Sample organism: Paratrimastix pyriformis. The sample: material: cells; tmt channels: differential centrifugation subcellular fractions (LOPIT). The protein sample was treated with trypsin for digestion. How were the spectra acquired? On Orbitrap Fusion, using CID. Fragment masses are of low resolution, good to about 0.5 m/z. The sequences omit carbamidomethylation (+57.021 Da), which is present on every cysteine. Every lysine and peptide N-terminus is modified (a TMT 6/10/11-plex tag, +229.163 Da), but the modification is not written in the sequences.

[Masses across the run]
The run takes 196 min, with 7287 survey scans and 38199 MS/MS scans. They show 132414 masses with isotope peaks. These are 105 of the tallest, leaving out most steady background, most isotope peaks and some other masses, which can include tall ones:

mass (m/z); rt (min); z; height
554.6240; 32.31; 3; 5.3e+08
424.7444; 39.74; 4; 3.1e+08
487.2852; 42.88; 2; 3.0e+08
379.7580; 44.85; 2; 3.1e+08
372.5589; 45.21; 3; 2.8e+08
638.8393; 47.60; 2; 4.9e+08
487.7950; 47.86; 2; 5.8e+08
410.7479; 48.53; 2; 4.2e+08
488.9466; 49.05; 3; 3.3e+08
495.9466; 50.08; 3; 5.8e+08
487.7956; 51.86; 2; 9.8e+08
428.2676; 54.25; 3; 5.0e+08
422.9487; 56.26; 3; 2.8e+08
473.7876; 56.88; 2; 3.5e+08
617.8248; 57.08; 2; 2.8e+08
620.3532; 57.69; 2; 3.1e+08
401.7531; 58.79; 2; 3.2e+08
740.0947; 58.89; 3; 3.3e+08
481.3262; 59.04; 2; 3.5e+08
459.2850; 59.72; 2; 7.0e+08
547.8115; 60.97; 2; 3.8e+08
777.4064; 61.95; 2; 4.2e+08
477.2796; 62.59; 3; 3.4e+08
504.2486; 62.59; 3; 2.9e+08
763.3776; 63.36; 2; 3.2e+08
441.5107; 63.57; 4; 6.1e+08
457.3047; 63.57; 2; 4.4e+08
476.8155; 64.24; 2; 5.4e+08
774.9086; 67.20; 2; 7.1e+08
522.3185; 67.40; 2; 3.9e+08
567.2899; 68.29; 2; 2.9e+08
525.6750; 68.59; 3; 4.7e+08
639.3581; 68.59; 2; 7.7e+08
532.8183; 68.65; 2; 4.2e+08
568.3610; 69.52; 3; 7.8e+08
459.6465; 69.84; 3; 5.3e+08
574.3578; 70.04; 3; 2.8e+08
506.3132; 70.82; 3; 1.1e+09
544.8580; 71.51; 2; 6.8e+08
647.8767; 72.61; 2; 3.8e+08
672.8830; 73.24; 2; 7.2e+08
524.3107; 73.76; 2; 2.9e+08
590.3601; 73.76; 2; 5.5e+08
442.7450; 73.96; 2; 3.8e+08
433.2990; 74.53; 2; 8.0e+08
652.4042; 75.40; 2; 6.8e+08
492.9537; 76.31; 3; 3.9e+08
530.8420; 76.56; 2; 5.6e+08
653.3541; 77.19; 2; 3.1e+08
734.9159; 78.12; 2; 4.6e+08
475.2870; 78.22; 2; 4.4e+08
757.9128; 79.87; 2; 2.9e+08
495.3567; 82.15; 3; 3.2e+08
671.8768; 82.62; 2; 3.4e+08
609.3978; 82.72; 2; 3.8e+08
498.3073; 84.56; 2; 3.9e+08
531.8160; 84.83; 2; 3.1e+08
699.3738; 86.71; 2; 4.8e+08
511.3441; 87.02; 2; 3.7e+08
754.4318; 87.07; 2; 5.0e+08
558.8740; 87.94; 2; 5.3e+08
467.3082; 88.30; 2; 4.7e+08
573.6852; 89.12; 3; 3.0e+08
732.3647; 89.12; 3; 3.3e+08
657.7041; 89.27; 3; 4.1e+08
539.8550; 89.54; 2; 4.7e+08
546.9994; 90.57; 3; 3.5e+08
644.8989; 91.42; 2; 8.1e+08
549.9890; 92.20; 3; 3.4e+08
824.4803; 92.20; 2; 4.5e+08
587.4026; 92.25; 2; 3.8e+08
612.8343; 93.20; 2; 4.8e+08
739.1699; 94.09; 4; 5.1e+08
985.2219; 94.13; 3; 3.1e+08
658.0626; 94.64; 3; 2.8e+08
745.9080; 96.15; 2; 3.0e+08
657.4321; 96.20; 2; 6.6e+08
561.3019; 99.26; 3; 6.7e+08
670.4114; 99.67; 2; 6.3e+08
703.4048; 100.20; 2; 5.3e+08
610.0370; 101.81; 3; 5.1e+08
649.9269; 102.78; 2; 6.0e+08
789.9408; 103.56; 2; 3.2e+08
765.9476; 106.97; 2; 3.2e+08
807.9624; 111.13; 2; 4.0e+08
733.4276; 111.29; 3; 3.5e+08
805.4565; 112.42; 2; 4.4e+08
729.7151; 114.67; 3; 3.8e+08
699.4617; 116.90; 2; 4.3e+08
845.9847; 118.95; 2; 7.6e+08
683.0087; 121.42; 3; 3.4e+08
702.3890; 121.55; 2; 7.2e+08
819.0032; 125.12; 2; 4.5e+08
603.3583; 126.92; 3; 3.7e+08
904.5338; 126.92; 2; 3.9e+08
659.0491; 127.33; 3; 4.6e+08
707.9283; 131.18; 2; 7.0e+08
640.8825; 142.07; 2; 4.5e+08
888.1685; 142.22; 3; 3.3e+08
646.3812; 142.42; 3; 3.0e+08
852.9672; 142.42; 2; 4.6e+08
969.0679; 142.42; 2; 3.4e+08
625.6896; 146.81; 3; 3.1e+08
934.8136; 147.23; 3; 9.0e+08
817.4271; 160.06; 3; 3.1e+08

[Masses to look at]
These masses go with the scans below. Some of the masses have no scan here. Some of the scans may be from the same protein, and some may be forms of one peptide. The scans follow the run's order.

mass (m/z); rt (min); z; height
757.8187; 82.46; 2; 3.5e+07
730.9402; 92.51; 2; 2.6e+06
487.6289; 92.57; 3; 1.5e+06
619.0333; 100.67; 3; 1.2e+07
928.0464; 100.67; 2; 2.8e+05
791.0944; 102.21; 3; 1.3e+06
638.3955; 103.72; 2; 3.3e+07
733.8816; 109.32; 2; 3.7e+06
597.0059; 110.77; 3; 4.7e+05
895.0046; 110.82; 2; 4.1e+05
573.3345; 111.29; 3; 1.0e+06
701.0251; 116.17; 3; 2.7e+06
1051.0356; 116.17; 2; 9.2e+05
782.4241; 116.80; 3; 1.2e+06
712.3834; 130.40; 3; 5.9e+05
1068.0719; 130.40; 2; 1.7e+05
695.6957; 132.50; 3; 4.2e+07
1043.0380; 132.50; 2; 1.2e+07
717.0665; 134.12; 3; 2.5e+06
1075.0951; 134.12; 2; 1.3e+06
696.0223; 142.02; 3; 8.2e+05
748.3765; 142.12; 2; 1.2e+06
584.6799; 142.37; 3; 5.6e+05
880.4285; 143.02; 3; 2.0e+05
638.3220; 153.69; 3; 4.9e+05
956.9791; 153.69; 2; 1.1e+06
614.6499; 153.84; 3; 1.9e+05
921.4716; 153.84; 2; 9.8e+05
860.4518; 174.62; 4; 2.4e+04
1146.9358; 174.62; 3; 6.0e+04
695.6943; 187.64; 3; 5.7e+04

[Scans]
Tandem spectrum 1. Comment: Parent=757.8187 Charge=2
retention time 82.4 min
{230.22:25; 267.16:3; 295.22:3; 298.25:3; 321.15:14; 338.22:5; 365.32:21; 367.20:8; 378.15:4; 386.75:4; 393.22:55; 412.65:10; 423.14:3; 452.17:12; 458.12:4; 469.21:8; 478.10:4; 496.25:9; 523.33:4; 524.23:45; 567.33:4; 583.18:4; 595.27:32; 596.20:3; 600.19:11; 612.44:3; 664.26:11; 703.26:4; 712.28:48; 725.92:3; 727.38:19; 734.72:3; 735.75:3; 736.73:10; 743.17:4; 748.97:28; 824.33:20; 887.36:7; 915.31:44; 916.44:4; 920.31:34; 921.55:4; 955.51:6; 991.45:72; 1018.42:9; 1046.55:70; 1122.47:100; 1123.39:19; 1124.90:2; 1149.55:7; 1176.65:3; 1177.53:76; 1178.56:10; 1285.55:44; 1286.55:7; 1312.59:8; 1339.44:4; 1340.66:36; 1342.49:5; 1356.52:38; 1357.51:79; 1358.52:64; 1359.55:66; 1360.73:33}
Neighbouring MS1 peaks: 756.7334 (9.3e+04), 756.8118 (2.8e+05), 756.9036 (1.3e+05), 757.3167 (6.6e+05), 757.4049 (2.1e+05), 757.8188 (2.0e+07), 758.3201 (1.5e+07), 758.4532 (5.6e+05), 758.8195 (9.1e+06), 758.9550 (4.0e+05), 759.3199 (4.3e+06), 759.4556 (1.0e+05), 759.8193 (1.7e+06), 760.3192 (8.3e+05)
Best hit: YMACCMMYR
How sure: 0.99
Other contenders: none close
Marked peaks: 1122.47 y8, 1177.53 b7, 991.45 y7, 1046.55 b6, 393.22 b1, 524.23 b2, 915.31 b5, 1340.66 b8, 920.31 y6, 595.27 b3, 748.97 p-H2O++, 365.32 a1, 1123.39 y8 13C, 727.38 a4, 321.15 y2-NH3, 452.17 y3-NH3, 600.19 y4, 1178.56 b7 13C, 496.25 a2 or y7++, 1018.42 a6, 1312.59 a8, 469.21 y3, 887.36 a5, 1149.55 a7, 338.22 y2, 743.17 y5-NH3, 583.18 y4-NH3, 916.44 b5 13C, 567.33 a3, 596.20 b3 13C

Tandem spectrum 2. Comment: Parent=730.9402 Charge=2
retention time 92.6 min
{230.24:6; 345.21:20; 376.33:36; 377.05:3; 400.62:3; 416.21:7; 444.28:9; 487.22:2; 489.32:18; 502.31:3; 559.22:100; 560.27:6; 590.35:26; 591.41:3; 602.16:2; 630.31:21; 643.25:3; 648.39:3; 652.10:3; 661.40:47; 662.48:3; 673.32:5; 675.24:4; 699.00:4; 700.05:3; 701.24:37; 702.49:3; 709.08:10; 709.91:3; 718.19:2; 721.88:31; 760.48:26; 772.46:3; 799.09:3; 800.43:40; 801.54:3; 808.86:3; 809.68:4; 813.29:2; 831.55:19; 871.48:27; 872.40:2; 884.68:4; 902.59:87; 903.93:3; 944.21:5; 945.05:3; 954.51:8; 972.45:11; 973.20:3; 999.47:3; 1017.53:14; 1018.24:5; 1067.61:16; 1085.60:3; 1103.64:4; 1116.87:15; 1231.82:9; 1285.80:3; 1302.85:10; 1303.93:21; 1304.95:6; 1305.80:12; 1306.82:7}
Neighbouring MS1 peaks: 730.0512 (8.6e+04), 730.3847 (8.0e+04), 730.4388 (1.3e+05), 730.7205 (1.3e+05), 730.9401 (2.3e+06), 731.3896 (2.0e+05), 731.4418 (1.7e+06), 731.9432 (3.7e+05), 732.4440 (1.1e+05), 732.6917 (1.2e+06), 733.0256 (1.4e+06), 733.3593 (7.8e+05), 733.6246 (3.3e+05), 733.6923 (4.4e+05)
Best hit: DVN(deam)AAVATIK
How sure: 0.99
Other contenders: none close
Marked peaks: 559.22 b3, 902.59 y7, 661.40 y4, 800.43 b6, 701.24 b5, 376.33 y1, 721.88 p-H2O++, 871.48 b7, 590.35 y3, 760.48 y5, 630.31 b4, 345.21 b1, 831.55 y6, 489.32 y2, 1067.61 b9-H2O, 1017.53 y8, 972.45 b8, 444.28 b2, 954.51 b8-H2O, 416.21 a2, 560.27 b3 13C, 673.32 a5, 884.68 y7-H2O, 801.54 b6 13C, 662.48 y4 13C, 772.46 a6, 591.41 y3 13C, 1085.60 b9, 872.40 b7 13C

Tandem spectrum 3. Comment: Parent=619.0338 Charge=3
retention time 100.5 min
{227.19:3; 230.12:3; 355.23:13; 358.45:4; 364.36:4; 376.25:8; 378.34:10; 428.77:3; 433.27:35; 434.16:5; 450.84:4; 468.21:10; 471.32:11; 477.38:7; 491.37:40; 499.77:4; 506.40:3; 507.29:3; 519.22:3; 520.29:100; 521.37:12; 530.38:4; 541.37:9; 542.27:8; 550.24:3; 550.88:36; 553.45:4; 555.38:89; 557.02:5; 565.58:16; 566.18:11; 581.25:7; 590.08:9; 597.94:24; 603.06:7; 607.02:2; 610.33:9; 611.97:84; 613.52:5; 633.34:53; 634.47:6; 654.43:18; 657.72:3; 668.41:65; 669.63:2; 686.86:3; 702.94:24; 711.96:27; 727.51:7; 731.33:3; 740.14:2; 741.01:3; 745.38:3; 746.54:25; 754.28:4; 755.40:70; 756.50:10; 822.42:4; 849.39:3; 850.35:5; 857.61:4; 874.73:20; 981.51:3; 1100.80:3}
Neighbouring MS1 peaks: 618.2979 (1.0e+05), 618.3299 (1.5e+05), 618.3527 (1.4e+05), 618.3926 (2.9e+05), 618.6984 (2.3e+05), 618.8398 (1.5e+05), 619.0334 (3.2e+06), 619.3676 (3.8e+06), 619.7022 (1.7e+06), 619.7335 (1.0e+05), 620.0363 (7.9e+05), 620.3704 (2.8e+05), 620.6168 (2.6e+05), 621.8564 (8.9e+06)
Best hit: QLFHPEQLISGK
How sure: 0.99
Other contenders: none close
Marked peaks: 520.29 y3, 555.38 b7++, 611.97 b8++, 755.40 b4, 668.41 b9++, 633.34 y4, 491.37 b6++, 550.88 y8++, 433.27 y2, 711.96 b10++, 746.54 y5, 702.94 b10-H2O++, 521.37 y3 13C, 471.32 b2, 378.34 b4++, 756.50 b4 13C, 610.33 y9-H2O++, 376.25 y1, 634.47 y4 13C, 434.16 y2 13C, 981.51 b6

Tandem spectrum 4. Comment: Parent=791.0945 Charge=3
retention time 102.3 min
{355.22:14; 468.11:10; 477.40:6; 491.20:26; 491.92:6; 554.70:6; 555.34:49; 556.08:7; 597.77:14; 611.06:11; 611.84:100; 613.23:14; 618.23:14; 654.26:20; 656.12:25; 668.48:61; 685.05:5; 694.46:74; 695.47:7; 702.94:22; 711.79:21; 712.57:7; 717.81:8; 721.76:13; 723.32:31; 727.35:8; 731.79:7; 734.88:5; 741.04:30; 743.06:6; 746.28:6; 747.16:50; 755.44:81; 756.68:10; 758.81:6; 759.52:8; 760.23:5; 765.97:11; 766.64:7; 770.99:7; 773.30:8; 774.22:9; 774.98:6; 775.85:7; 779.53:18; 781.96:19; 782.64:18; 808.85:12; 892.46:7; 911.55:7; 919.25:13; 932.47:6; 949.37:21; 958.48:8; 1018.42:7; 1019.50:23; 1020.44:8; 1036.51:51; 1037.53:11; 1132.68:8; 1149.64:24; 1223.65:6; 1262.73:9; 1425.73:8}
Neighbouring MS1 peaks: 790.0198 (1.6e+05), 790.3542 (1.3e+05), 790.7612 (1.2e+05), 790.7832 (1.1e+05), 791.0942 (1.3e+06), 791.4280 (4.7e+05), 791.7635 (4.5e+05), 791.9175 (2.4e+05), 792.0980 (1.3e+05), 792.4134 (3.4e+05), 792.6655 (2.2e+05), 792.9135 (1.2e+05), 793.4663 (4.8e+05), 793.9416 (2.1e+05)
Compared with scan 3, this peptide measures about 516.18 Da heavier. Recurring here: that scan's b4, b6++, b7++, b8++, b9++ and b10++. Shifted by that mass: that scan's y1 to 892.46 (y6 here), y2 to 949.37 (y7 here), y3 to 1036.51 (y8 here), y4 to 1149.64 (y9 here), y5 to 1262.73 (y10 here).
Best hit: QLFHPEQLISGKEDSAN
How sure: 0.99
Other contenders: none close
Marked peaks: 611.84 b8++, 755.44 b4, 694.46 b14+++, 668.48 b9++, 1036.51 y8, 747.16 b16+++, 555.34 b7++, 723.32 b15+++, 491.20 b6++, 656.12 b13+++, 1149.64 y9, 1019.50 y8-NH3, 702.94 b10-H2O++, 949.37 y7, 711.79 b10++, 613.23 b12+++, 919.25 b12++, 808.85 y13++, 1037.53 y8 13C, 1262.73 y10, 1020.44 y8-NH3 13C, 892.46 y6, 1018.42 y8-H2O, 932.47 y7-NH3

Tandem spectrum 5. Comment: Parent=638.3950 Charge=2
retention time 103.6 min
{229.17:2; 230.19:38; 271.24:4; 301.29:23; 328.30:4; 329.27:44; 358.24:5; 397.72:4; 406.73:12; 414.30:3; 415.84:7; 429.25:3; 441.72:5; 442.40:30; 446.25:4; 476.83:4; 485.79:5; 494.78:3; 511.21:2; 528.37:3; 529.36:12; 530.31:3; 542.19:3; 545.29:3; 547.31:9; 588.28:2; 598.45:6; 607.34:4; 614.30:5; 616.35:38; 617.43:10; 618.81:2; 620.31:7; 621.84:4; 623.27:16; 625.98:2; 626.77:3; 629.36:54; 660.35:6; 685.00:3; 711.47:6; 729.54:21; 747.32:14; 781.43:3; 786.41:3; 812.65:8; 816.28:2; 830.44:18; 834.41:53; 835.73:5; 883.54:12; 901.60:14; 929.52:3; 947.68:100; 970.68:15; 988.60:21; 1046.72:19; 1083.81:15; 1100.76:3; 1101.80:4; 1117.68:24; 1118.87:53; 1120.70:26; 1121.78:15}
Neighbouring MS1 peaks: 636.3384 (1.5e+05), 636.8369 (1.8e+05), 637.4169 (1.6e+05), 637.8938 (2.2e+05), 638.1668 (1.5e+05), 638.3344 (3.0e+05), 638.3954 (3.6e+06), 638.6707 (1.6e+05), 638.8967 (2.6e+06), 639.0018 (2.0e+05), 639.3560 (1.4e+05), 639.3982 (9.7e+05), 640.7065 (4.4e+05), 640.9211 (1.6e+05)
Best hit: VISSLTASLR
How sure: 0.99
Other contenders: none close
Marked peaks: 947.68 y9, 629.36 p-H2O++, 834.41 y8, 329.27 b1, 616.35 b4, 442.40 b2, 301.29 a1, 729.54 b5, 988.60 b8, 830.44 b6, 970.68 b8-H2O, 1083.81 b9-H2O, 901.60 b7, 747.32 y7, 883.54 b7-H2O, 529.36 b3, 617.43 b4 13C, 547.31 y5, 812.65 b6-H2O, 598.45 b4-H2O, 711.47 b5-H2O, 660.35 y6, 358.24 y3-NH3, 1101.80 b9, 271.24 y2-NH3, 446.25 y4, 414.30 a2, 929.52 y9-H2O, 429.25 y4-NH3, 511.21 b3-H2O, 588.28 a4

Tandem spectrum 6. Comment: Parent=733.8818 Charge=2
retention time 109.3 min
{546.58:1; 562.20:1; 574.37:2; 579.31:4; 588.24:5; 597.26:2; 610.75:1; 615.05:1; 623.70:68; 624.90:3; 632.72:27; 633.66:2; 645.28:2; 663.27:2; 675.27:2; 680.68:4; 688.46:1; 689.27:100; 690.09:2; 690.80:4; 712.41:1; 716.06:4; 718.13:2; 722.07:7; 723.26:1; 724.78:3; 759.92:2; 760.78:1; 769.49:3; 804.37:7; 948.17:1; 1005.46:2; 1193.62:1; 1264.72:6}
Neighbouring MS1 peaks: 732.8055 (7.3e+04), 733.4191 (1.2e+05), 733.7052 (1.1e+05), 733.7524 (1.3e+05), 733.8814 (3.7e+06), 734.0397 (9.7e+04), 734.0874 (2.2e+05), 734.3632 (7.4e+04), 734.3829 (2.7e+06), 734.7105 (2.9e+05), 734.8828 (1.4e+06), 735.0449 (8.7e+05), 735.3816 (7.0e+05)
Best hit: AVCMISNSTAIA
How sure: 0.90
Other contenders: none close
Marked peaks: 804.37 b5, 1264.72 b10, 724.78 p-H2O++, 645.28 y7-H2O, 1005.46 b7

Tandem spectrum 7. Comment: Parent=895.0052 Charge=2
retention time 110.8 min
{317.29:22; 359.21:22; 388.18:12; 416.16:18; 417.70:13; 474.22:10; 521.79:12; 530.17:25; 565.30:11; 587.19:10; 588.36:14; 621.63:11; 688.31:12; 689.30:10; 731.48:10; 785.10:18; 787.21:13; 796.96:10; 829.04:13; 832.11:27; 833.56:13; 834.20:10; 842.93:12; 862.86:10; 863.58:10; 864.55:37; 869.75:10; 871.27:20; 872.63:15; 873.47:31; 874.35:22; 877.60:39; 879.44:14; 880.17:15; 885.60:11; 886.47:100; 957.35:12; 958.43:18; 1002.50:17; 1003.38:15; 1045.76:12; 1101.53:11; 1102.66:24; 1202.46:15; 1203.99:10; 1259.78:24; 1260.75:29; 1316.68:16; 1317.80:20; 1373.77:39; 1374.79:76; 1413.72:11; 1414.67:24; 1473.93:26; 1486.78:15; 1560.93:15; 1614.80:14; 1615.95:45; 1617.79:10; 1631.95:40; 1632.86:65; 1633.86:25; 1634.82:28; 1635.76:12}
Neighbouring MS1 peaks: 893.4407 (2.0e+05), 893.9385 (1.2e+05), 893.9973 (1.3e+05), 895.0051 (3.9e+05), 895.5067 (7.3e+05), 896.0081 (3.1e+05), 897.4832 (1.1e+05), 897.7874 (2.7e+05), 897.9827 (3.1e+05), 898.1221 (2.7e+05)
Best hit: SVGGGTGSGLGSLLLER
How sure: 0.99
Other contenders: none close
Marked peaks: 1373.77 y15, 530.17 y4 or b4, 1259.78 y13 or b13, 317.29 b1, 871.27 b9-H2O, 416.16 b2, 1002.50 b10, 1316.68 y14, 1202.46 y12, 1614.80 b16, 787.21 y7, 388.18 a2, 957.35 y9, 688.31 b6, 1101.53 y11, 587.19 b5

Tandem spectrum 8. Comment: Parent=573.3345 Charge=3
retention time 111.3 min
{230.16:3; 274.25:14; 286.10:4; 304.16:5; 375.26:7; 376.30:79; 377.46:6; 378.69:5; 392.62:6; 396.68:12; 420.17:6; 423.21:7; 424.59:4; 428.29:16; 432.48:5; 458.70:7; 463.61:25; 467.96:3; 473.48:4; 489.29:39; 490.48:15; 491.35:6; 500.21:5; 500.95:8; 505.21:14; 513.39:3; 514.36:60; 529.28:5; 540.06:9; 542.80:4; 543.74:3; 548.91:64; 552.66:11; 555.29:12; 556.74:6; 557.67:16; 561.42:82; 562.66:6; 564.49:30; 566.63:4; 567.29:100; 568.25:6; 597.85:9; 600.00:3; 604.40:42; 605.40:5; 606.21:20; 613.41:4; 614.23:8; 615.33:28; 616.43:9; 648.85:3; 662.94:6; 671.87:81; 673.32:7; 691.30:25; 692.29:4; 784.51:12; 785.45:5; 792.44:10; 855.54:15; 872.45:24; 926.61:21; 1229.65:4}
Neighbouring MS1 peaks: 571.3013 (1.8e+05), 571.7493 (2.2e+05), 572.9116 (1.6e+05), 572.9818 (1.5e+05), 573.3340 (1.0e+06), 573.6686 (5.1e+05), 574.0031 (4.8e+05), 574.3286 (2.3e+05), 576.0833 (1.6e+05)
Best hit: LWSPAAATSDLK
How sure: 0.99
Other contenders: none close
Marked peaks: 567.29 p-H2O+++, 671.87 b11++, 376.30 y1, 548.91 b9-H2O++, 514.36 b8++, 604.40 y3, 489.29 y2, 615.33 b10++, 691.30 y4, 463.61 b7++, 926.61 b7, 428.29 b6++, 557.67 b9++, 490.48 y2 13C, 855.54 b6, 396.68 y5++, 784.51 b5, 792.44 y5, 377.46 y1 13C, 662.94 b11-H2O++, 529.28 b2, 785.45 b5 13C, 432.48 y6++, 605.40 y3 13C, 692.29 y4 13C, 542.80 y9-H2O++, 1229.65 b10, 467.96 y7++

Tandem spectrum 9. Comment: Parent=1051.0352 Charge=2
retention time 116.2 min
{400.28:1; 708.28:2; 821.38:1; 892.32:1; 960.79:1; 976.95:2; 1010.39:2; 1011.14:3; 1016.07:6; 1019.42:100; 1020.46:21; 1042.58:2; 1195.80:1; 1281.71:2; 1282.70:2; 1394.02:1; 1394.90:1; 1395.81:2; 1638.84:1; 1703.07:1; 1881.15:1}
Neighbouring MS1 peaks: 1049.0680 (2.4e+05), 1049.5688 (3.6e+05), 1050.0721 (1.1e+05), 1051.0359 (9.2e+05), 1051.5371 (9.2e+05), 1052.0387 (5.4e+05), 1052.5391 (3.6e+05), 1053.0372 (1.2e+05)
Best hit: AVCM(ox)ISNSTAIAEVFSR
How sure: 0.90
Other contenders: none close
Marked peaks: 708.28 y6, 400.28 b2, 821.38 y7

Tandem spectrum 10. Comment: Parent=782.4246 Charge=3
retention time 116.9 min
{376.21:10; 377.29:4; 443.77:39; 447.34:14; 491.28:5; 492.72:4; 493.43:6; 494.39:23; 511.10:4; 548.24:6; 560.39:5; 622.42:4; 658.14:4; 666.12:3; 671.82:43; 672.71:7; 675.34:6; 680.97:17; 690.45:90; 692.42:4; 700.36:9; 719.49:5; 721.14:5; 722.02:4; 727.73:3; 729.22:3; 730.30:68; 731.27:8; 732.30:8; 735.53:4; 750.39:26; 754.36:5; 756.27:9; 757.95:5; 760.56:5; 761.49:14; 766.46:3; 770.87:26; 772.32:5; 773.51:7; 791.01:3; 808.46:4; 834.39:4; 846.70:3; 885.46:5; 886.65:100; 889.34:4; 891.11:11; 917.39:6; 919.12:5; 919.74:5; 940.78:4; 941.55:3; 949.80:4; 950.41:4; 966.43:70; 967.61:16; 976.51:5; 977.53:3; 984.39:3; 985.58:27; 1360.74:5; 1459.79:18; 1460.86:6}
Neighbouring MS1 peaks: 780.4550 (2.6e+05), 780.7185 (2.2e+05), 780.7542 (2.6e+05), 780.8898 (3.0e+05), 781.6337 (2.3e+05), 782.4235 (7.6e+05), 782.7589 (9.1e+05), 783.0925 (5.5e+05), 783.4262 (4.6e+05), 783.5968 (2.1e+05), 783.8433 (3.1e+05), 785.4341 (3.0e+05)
Best hit: CGIN(deam)YQPPTVVPGGDLAK
How sure: 0.75
Other contenders: CGINYQ(deam)PPTVVPGGDLAK (0.20)
Marked peaks (best match): 886.65 y7, 690.45 y12++, 966.43 b6, 730.30 b11++, 671.82 b10-H2O++, 443.77 y7++, 985.58 y8, 1459.79 b11, 680.97 b10++, 967.61 b6 13C, 447.34 y2, 376.21 y1, 1460.86 b11 13C, 493.43 y8++, 1360.74 b10, 754.36 y13++

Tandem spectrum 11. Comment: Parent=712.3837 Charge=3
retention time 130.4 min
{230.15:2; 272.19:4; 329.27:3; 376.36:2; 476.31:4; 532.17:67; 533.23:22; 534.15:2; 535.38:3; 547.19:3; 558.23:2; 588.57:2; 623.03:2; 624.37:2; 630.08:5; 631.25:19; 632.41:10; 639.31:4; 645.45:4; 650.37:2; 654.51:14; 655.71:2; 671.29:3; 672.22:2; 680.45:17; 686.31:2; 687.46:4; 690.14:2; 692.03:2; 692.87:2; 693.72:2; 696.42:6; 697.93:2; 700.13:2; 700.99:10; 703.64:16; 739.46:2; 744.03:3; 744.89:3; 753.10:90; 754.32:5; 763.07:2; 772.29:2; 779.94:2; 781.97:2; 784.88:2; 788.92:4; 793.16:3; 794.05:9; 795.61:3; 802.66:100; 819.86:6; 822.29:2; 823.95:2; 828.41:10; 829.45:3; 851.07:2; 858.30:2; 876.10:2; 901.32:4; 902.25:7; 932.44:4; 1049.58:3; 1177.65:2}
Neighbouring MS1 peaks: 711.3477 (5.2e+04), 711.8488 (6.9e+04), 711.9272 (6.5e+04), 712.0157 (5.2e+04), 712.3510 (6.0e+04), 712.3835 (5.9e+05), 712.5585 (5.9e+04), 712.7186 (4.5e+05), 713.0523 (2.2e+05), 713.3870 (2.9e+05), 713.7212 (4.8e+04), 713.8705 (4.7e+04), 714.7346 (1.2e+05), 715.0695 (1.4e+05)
Best hit: NVDITEFQTNLVPYPR
How sure: 0.99
Other contenders: none close
Marked peaks: 802.66 b12++, 753.10 b11++, 532.17 y4, 533.23 y4 13C, 631.25 y5, 632.41 y5 13C, 696.42 b10++, 639.31 b9++, 932.44 b14++, 901.32 b6, 272.19 y2, 671.29 b4, 851.07 b13++

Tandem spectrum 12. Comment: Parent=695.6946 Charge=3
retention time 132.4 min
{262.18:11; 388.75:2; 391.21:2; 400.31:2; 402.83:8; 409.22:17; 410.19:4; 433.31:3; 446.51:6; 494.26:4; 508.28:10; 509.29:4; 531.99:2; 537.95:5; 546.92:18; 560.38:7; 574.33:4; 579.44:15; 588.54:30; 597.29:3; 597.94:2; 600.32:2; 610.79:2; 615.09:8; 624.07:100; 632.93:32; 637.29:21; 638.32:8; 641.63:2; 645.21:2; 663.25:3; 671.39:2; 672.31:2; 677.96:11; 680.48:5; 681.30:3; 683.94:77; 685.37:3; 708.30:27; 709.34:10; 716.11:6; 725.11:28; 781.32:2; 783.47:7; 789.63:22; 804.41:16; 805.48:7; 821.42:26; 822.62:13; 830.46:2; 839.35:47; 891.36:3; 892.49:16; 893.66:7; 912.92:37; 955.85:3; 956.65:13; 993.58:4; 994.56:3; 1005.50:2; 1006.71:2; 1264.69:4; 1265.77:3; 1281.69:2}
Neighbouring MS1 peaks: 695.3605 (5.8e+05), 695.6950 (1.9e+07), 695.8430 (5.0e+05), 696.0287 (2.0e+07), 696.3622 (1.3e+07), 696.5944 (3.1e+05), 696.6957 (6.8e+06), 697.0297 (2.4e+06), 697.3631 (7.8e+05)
Relative to scan 9, this peptide measures about 15.99 Da lighter. The peaks in common include scan 9's b2, y6 and y7.
Best hit: AVCMISNSTAIAEVFSR
How sure: 0.99
Other contenders: none close
Marked peaks: 624.07 b10-H2O++, 839.35 b14++, 912.92 b15++, 632.93 b10++, 588.54 b9-H2O++, 725.11 b12++, 708.30 y6, 821.42 y7, 789.63 b13++, 637.29 y5, 546.92 b8++, 409.22 y3, 892.49 y8, 804.41 b5, 262.18 y2, 508.28 y4, 709.34 y6 13C, 638.32 y5 13C, 893.66 y8 13C, 805.48 b5 13C, 560.38 b3, 680.48 b11-H2O++, 1264.69 b10, 410.19 y3 13C, 993.58 y9, 509.29 y4 13C, 891.36 b6, 1265.77 b10 13C, 597.29 b9++, 994.56 y9 13C, 400.31 b2, 1005.50 b7, 1281.69 y12

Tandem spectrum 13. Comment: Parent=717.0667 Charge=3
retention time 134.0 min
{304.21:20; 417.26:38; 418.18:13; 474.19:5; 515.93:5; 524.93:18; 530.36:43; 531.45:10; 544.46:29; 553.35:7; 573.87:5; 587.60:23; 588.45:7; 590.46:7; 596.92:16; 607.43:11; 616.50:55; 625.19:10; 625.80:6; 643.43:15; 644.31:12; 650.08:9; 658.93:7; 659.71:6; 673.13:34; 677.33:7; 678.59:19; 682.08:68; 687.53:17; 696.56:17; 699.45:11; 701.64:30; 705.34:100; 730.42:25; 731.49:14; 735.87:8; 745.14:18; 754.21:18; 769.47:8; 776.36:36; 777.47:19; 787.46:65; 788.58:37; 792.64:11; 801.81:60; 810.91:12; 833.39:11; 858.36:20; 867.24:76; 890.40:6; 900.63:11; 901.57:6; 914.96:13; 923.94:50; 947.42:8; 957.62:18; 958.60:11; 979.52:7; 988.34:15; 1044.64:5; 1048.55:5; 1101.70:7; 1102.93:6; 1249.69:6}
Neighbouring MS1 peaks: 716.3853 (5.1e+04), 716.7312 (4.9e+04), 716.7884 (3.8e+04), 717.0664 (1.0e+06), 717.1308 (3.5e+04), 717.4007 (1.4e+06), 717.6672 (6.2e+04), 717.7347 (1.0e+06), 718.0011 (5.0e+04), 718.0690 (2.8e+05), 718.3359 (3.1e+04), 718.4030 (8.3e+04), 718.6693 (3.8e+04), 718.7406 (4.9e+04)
Against scan 7, this peptide measures about 360.18 Da heavier. Shared peaks include scan 7's y7, y9 and y11. Shifted by that mass: scan 7's b1 to 677.33 (b4 here), b2 to 776.36 (b5 here), b5 to 947.42 (b8 here), b6 to 1048.55 (b9 here).
Best hit: VFNSVGGGTGSGLGSLLLER
How sure: 0.99
Other contenders: none close
Marked peaks: 867.24 b17++, 682.08 b13++, 787.46 y7, 616.50 b12-H2O++, 923.94 b18++, 530.36 y4, 417.26 y3, 788.58 y7 13C, 776.36 b5, 673.13 b13-H2O++, 544.46 b10-H2O++, 730.42 y6, 304.21 y2, 678.59 y15-H2O++, 777.47 b5 13C, 524.93 b9++, 745.14 b15-H2O++, 957.62 y9, 754.21 b15++, 687.53 y15++, 596.92 b11++, 988.34 b19++, 643.43 y5, 731.49 y6 13C, 418.18 y3 13C, 810.91 b16++, 900.63 y8, 958.60 y9 13C, 833.39 b6, 531.45 y4 13C, 625.19 b12++, 650.08 y14-H2O++, 769.47 y7-H2O, 947.42 b8, 553.35 b10++, 1101.70 y11, 658.93 y14++, 677.33 b4, 590.46 b3, 901.57 y8 13C, 890.40 b7, 1249.69 b12, 1044.64 y10, 1048.55 b9

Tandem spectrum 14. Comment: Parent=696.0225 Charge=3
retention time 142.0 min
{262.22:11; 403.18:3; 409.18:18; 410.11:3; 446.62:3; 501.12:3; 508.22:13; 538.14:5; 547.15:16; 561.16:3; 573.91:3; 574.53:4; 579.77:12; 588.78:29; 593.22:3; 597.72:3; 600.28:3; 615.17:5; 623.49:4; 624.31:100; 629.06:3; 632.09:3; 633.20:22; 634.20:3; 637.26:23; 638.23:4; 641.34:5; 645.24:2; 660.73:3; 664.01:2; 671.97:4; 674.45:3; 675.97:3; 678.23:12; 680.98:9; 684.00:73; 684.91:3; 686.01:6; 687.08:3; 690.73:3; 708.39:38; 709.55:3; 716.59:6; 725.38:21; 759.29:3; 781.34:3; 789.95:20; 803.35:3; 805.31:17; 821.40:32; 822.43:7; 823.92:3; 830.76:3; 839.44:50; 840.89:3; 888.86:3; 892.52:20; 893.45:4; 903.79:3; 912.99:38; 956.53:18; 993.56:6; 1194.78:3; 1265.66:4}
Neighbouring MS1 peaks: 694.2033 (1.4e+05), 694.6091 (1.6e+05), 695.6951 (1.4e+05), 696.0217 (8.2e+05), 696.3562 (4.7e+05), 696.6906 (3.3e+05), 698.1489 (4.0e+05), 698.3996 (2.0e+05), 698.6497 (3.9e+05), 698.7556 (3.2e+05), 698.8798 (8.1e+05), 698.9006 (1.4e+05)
Best hit: no peptide assigned

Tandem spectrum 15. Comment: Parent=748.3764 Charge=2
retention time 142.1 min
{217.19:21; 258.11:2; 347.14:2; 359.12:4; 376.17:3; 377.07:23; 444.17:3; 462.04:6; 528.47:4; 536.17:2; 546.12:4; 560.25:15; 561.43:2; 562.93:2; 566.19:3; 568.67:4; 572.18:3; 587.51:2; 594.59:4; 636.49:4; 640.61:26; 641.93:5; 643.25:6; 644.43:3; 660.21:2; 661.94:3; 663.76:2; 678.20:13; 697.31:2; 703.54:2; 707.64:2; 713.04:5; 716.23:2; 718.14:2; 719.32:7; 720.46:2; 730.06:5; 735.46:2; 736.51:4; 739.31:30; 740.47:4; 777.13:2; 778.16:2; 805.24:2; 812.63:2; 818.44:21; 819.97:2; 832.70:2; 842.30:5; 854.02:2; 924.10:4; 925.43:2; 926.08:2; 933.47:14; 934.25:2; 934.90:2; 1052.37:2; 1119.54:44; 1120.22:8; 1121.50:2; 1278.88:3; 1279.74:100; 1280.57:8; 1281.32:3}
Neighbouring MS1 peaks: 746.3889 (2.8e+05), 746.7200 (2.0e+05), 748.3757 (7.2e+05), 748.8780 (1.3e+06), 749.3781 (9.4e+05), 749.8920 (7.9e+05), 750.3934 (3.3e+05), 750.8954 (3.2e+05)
Best hit: TIQFVDWCPT
How sure: 0.99
Other contenders: none close
Marked peaks: 1279.74 b8, 1119.54 b7, 739.31 p-H2O++, 377.07 y3, 818.44 b5, 217.19 y2, 933.47 b6, 678.20 y5, 1280.57 b8 13C, 719.32 b4, 359.12 y3-H2O, 546.12 y4-NH3, 572.18 b3, 444.17 b2, 720.46 b4 13C, 660.21 y5-H2O

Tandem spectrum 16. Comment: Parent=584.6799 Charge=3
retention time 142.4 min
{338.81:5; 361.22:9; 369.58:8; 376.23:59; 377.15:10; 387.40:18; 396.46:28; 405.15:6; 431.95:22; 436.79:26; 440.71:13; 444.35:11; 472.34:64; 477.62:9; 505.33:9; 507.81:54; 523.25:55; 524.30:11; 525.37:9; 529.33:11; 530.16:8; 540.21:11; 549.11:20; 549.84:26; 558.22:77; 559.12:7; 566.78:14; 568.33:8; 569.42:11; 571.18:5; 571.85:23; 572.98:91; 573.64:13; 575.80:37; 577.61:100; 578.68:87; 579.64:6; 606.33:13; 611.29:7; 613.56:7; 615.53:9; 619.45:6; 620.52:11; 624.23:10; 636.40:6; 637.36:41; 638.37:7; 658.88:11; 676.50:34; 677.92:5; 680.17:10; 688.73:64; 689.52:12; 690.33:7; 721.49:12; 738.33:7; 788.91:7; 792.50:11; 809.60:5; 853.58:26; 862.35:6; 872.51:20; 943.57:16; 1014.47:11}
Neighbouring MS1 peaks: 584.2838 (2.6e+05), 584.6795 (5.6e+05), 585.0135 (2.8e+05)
Best hit: WIFPVAATNFK
How sure: 0.99
Other contenders: none close
Marked peaks: 558.22 b8++, 472.34 b6++, 688.73 b10++, 376.23 y1, 523.25 y2, 507.81 b7++, 637.36 y3, 676.50 b3, 436.79 b5++, 872.51 b5, 943.57 b6, 606.33 b9-H2O++, 440.71 y6++, 524.30 y2 13C, 529.33 b2, 377.15 y1 13C, 505.33 y2-H2O, 615.53 b9++, 738.33 y4, 638.37 y3 13C, 619.45 y3-H2O, 405.15 y5++, 809.60 y5

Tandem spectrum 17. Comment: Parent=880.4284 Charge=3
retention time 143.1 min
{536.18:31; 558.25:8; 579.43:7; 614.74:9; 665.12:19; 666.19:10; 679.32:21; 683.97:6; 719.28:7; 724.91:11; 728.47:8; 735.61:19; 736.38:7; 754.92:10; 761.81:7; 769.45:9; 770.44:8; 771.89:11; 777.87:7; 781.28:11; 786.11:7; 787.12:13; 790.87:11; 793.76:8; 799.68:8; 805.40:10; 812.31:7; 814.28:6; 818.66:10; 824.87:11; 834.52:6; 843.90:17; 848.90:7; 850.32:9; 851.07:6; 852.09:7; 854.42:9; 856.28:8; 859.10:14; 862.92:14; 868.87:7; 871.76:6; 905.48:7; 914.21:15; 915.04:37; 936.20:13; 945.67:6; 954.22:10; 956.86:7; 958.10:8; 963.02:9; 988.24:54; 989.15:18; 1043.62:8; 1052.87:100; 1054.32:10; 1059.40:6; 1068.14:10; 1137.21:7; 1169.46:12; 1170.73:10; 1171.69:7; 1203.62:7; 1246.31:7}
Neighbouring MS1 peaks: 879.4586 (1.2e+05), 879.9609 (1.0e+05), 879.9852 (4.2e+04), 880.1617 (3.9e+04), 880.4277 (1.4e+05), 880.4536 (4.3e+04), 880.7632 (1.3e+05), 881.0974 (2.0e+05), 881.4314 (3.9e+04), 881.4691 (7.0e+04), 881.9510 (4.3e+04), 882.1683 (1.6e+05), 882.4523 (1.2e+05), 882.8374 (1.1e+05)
Best hit: AYHEQLSVAEITNAAFEPASMM
How sure: 0.90
Other contenders: none close
Marked peaks: 1052.87 b17++, 988.24 b16++, 536.18 y5, 679.32 b10++, 665.12 y6, 843.90 b13++, 1169.46 y11, 666.19 y6 13C, 1068.14 y10, 954.22 y9, 614.74 b9++, 1043.62 b17-H2O++, 579.43 b8++, 812.31 y7

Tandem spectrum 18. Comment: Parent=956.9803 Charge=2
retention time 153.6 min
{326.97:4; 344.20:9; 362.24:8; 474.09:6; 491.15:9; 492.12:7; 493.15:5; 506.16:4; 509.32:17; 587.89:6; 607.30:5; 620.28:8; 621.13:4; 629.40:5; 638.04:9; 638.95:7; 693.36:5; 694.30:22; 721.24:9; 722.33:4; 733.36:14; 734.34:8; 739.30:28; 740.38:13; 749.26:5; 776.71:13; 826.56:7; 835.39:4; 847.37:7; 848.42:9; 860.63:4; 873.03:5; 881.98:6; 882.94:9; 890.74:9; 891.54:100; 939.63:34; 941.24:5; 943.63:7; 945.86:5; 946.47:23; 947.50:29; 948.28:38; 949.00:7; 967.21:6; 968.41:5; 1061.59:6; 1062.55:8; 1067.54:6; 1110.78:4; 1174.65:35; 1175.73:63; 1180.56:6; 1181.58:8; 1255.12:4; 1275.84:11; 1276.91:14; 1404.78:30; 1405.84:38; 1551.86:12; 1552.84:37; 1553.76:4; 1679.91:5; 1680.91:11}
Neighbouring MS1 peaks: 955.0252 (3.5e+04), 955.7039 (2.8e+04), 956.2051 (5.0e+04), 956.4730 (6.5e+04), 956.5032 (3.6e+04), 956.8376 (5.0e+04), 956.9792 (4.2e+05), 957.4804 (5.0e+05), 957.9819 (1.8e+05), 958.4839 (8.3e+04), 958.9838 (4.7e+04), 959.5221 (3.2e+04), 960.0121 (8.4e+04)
Best hit: FDGALNVDITEFQTN
How sure: 0.99
Other contenders: none close
Marked peaks: 948.28 p-H2O++, 1174.65 b9, 1404.78 b11, 739.30 y6, 946.47 b7, 509.32 y4, 733.36 b5, 740.38 y6 13C, 1551.86 b12, 1275.84 b10, 638.04 y5, 344.20 y3-H2O, 491.15 y4-H2O, 721.24 y6-H2O, 620.28 b4, 362.24 y3, 734.34 b5 13C, 847.37 b6, 1180.56 y10, 1061.59 b8, 1679.91 b13, 621.13 b4 13C, 835.39 y7-NH3

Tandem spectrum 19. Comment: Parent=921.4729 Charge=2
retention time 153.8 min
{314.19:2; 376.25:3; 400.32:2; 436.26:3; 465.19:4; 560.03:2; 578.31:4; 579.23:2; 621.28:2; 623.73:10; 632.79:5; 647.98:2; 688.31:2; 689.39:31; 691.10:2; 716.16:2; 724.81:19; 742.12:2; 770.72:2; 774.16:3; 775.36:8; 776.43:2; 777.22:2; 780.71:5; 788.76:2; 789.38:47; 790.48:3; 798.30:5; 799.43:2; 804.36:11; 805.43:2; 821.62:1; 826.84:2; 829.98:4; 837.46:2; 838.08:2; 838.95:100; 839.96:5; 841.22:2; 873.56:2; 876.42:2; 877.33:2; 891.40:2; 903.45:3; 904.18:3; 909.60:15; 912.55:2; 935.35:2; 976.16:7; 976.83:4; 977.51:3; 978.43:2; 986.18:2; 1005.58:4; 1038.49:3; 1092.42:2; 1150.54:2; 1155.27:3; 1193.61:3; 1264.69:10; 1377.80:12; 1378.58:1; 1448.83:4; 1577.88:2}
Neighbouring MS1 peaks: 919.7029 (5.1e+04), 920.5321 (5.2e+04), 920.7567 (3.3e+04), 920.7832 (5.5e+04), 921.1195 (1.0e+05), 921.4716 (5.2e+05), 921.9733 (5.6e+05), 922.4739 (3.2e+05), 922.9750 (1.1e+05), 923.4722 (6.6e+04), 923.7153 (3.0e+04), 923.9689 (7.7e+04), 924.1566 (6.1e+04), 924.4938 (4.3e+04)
Against scan 12, the neutral mass is about 243.13 Da lighter. Shared peaks include that scan's b2, b5, b6, b7 and b10. Moved by the same mass: that scan's y6 to 465.19 (y4 here), y7 to 578.31 (y5 here), y12 to 1038.49 (y10 here).
Best hit: AVCMISNSTAIAEVF
How sure: 0.90
Other contenders: none close
Marked peaks: 1377.80 b11, 804.36 b5, 1264.69 b10, 1448.83 b12, 465.19 y4, 578.31 y5, 1005.58 b7, 1038.49 y10, 977.51 a7, 376.25 y3-H2O, 1193.61 b9, 891.40 b6, 400.32 b2, 805.43 b5 13C, 1092.42 b8, 579.23 y5 13C, 1577.88 b13

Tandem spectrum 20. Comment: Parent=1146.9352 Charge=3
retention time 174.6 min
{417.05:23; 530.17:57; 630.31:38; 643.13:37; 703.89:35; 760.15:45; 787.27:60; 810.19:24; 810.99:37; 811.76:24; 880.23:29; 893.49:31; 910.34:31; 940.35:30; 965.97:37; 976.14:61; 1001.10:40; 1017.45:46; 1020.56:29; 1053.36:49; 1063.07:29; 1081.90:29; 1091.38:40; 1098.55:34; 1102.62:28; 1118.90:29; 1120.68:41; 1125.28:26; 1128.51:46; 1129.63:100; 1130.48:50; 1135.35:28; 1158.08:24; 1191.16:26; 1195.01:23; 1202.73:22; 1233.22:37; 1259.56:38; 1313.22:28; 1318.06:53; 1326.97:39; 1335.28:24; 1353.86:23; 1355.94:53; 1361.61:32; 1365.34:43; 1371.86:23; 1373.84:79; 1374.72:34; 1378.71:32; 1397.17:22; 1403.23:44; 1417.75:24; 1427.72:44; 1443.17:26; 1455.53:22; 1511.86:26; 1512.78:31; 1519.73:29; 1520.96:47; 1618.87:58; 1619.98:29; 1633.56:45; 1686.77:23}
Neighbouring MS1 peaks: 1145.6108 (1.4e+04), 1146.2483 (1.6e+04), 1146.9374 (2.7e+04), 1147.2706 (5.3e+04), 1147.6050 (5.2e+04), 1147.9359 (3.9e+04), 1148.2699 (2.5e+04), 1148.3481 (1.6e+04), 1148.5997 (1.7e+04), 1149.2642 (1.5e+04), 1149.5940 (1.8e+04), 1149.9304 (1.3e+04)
Compared with scan 13, the neutral mass is about 1289.61 Da heavier. Shared peaks include that scan's y3, y4 and y7. Shifted by that mass, divided by the ion's charge: scan 13's b13++ to 1326.97 (b25++ here), b17++ to 1511.86 (b29++ here).
Best hit: LADNCTGLQGFLVFNSVGGGTGSGLGSLLLER
How sure: 0.90
Other contenders: none close
Marked peaks: 1373.84 y15, 787.27 y7, 1618.87 b13, 530.17 y4, 1017.45 y21++, 1326.97 b25++, 630.31 y13++ or b10++, 1259.56 y13 or b10, 643.13 y5 or b4, 1374.72 y15 13C, 940.35 y9-NH3 or b15++, 1118.90 b20++ or y23++, 1519.73 b12, 1619.98 b13 13C, 1511.86 b29++, 417.05 y3, 1202.73 y12, 1455.53 y29++ or b28++

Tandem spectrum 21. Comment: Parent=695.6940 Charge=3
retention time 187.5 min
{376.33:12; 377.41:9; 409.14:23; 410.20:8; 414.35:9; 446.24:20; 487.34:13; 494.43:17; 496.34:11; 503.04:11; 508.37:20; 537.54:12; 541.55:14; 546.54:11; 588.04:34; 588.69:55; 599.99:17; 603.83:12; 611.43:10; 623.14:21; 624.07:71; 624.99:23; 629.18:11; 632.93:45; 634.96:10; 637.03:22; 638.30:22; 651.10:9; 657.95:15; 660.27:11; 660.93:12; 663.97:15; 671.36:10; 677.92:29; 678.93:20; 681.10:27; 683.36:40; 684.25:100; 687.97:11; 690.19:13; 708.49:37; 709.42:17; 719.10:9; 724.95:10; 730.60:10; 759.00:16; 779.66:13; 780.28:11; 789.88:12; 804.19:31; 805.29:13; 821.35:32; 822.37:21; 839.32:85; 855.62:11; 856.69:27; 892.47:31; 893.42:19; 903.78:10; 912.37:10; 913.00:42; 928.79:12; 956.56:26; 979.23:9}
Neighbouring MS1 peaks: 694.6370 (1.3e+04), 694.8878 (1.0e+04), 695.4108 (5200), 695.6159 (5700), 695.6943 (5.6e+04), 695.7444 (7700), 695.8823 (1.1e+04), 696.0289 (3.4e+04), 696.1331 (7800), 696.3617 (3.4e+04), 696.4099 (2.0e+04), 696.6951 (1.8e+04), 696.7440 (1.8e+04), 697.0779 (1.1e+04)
The same precursor as scan 12, but 55 min later. The peaks in common include that scan's b10++, b12++, b14++, y3, y4, y6, y7 and y8.
Best hit: AVCMISNSTAIAEVFSR
How sure: 0.90
Other contenders: none close
Marked peaks: 839.32 b14++, 624.07 b10-H2O++, 632.93 b10++, 708.49 y6, 821.35 y7, 804.19 b5, 892.47 y8, 409.14 y3, 822.37 y7 13C, 508.37 y4, 893.42 y8 13C, 709.42 y6 13C, 805.29 b5 13C, 912.37 b15++, 724.95 b12++, 410.20 y3 13C

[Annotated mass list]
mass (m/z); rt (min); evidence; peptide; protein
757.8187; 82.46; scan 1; YMACCMMYR; Tubulin alpha chain (A0ABQ8UMB2)
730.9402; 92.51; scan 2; DVN(deam)AAVATIK; Tubulin alpha chain (A0ABQ8UMB2)
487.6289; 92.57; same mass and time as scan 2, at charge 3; DVN(deam)AAVATIK; Tubulin alpha chain (A0ABQ8UMB2)
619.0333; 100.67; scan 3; QLFHPEQLISGK; Tubulin alpha chain (A0ABQ8UMB2)
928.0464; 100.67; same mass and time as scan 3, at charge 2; QLFHPEQLISGK; Tubulin alpha chain (A0ABQ8UMB2)
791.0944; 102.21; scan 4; QLFHPEQLISGKEDSAN; Tubulin alpha chain (A0ABQ8UMB2)
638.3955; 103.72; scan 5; VISSLTASLR; Tubulin alpha chain (A0ABQ8UMB2)
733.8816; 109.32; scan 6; AVCMISNSTAIA; Tubulin alpha chain (A0ABQ8UMB2)
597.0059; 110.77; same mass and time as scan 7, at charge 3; SVGGGTGSGLGSLLLER; Tubulin alpha chain (A0ABQ8UMB2)
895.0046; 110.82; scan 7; SVGGGTGSGLGSLLLER; Tubulin alpha chain (A0ABQ8UMB2)
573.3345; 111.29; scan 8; LWSPAAATSDLK; Beta-hexosaminidase (A0ABQ8UEY4)
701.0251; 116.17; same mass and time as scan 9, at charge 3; AVCM(ox)ISNSTAIAEVFSR; Tubulin alpha chain (A0ABQ8UMB2)
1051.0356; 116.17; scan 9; AVCM(ox)ISNSTAIAEVFSR; Tubulin alpha chain (A0ABQ8UMB2)
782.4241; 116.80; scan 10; CGIN(deam)YQPPTVVPGGDLAK (site uncertain); Tubulin alpha chain (A0ABQ8UMB2)
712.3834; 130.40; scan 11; NVDITEFQTNLVPYPR; Tubulin alpha chain (A0ABQ8UMB2)
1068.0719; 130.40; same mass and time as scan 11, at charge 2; NVDITEFQTNLVPYPR; Tubulin alpha chain (A0ABQ8UMB2)
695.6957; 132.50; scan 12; AVCMISNSTAIAEVFSR; Tubulin alpha chain (A0ABQ8UMB2)
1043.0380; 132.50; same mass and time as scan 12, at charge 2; AVCMISNSTAIAEVFSR; Tubulin alpha chain (A0ABQ8UMB2)
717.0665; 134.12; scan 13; VFNSVGGGTGSGLGSLLLER; Tubulin alpha chain (A0ABQ8UMB2)
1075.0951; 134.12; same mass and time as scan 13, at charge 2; VFNSVGGGTGSGLGSLLLER; Tubulin alpha chain (A0ABQ8UMB2)
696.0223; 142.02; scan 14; unknown; -
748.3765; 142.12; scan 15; TIQFVDWCPT; Tubulin alpha chain (A0ABQ8UMB2)
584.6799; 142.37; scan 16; WIFPVAATNFK; Beta-hexosaminidase (A0ABQ8UEY4)
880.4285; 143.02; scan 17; AYHEQLSVAEITNAAFEPASMM; Tubulin alpha chain (A0ABQ8UMB2)
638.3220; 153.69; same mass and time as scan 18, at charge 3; FDGALNVDITEFQTN; Tubulin alpha chain (A0ABQ8UMB2)
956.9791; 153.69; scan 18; FDGALNVDITEFQTN; Tubulin alpha chain (A0ABQ8UMB2)
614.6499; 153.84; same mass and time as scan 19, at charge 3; AVCMISNSTAIAEVF; Tubulin alpha chain (A0ABQ8UMB2)
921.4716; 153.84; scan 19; AVCMISNSTAIAEVF; Tubulin alpha chain (A0ABQ8UMB2)
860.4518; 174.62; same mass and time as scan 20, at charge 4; LADNCTGLQGFLVFNSVGGGTGSGLGSLLLER; Tubulin alpha chain (A0ABQ8UMB2)
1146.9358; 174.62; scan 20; LADNCTGLQGFLVFNSVGGGTGSGLGSLLLER; Tubulin alpha chain (A0ABQ8UMB2)
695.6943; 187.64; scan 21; AVCMISNSTAIAEVFSR; Tubulin alpha chain (A0ABQ8UMB2)

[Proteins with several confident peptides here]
- Scans 1, 2, 3, 4, 5, 6, 7, 9, 10, 11, 12, 13, 15, 17, 18, 19, 20 and 21: 16 peptides of Tubulin alpha chain (PAPYR_3322, A0ABQ8UMB2). These scans cover residues 85-101, 125-156, 234-264, 281-302, 312-320, 327-336, 340-349, 353-370 and 374-390 of its 458 residues.
- Scans 8 and 16: 2 peptides of Beta-hexosaminidase (PAPYR_6630, A0ABQ8UEY4). These scans cover residues 62-72 and 475-486 of its 518 residues.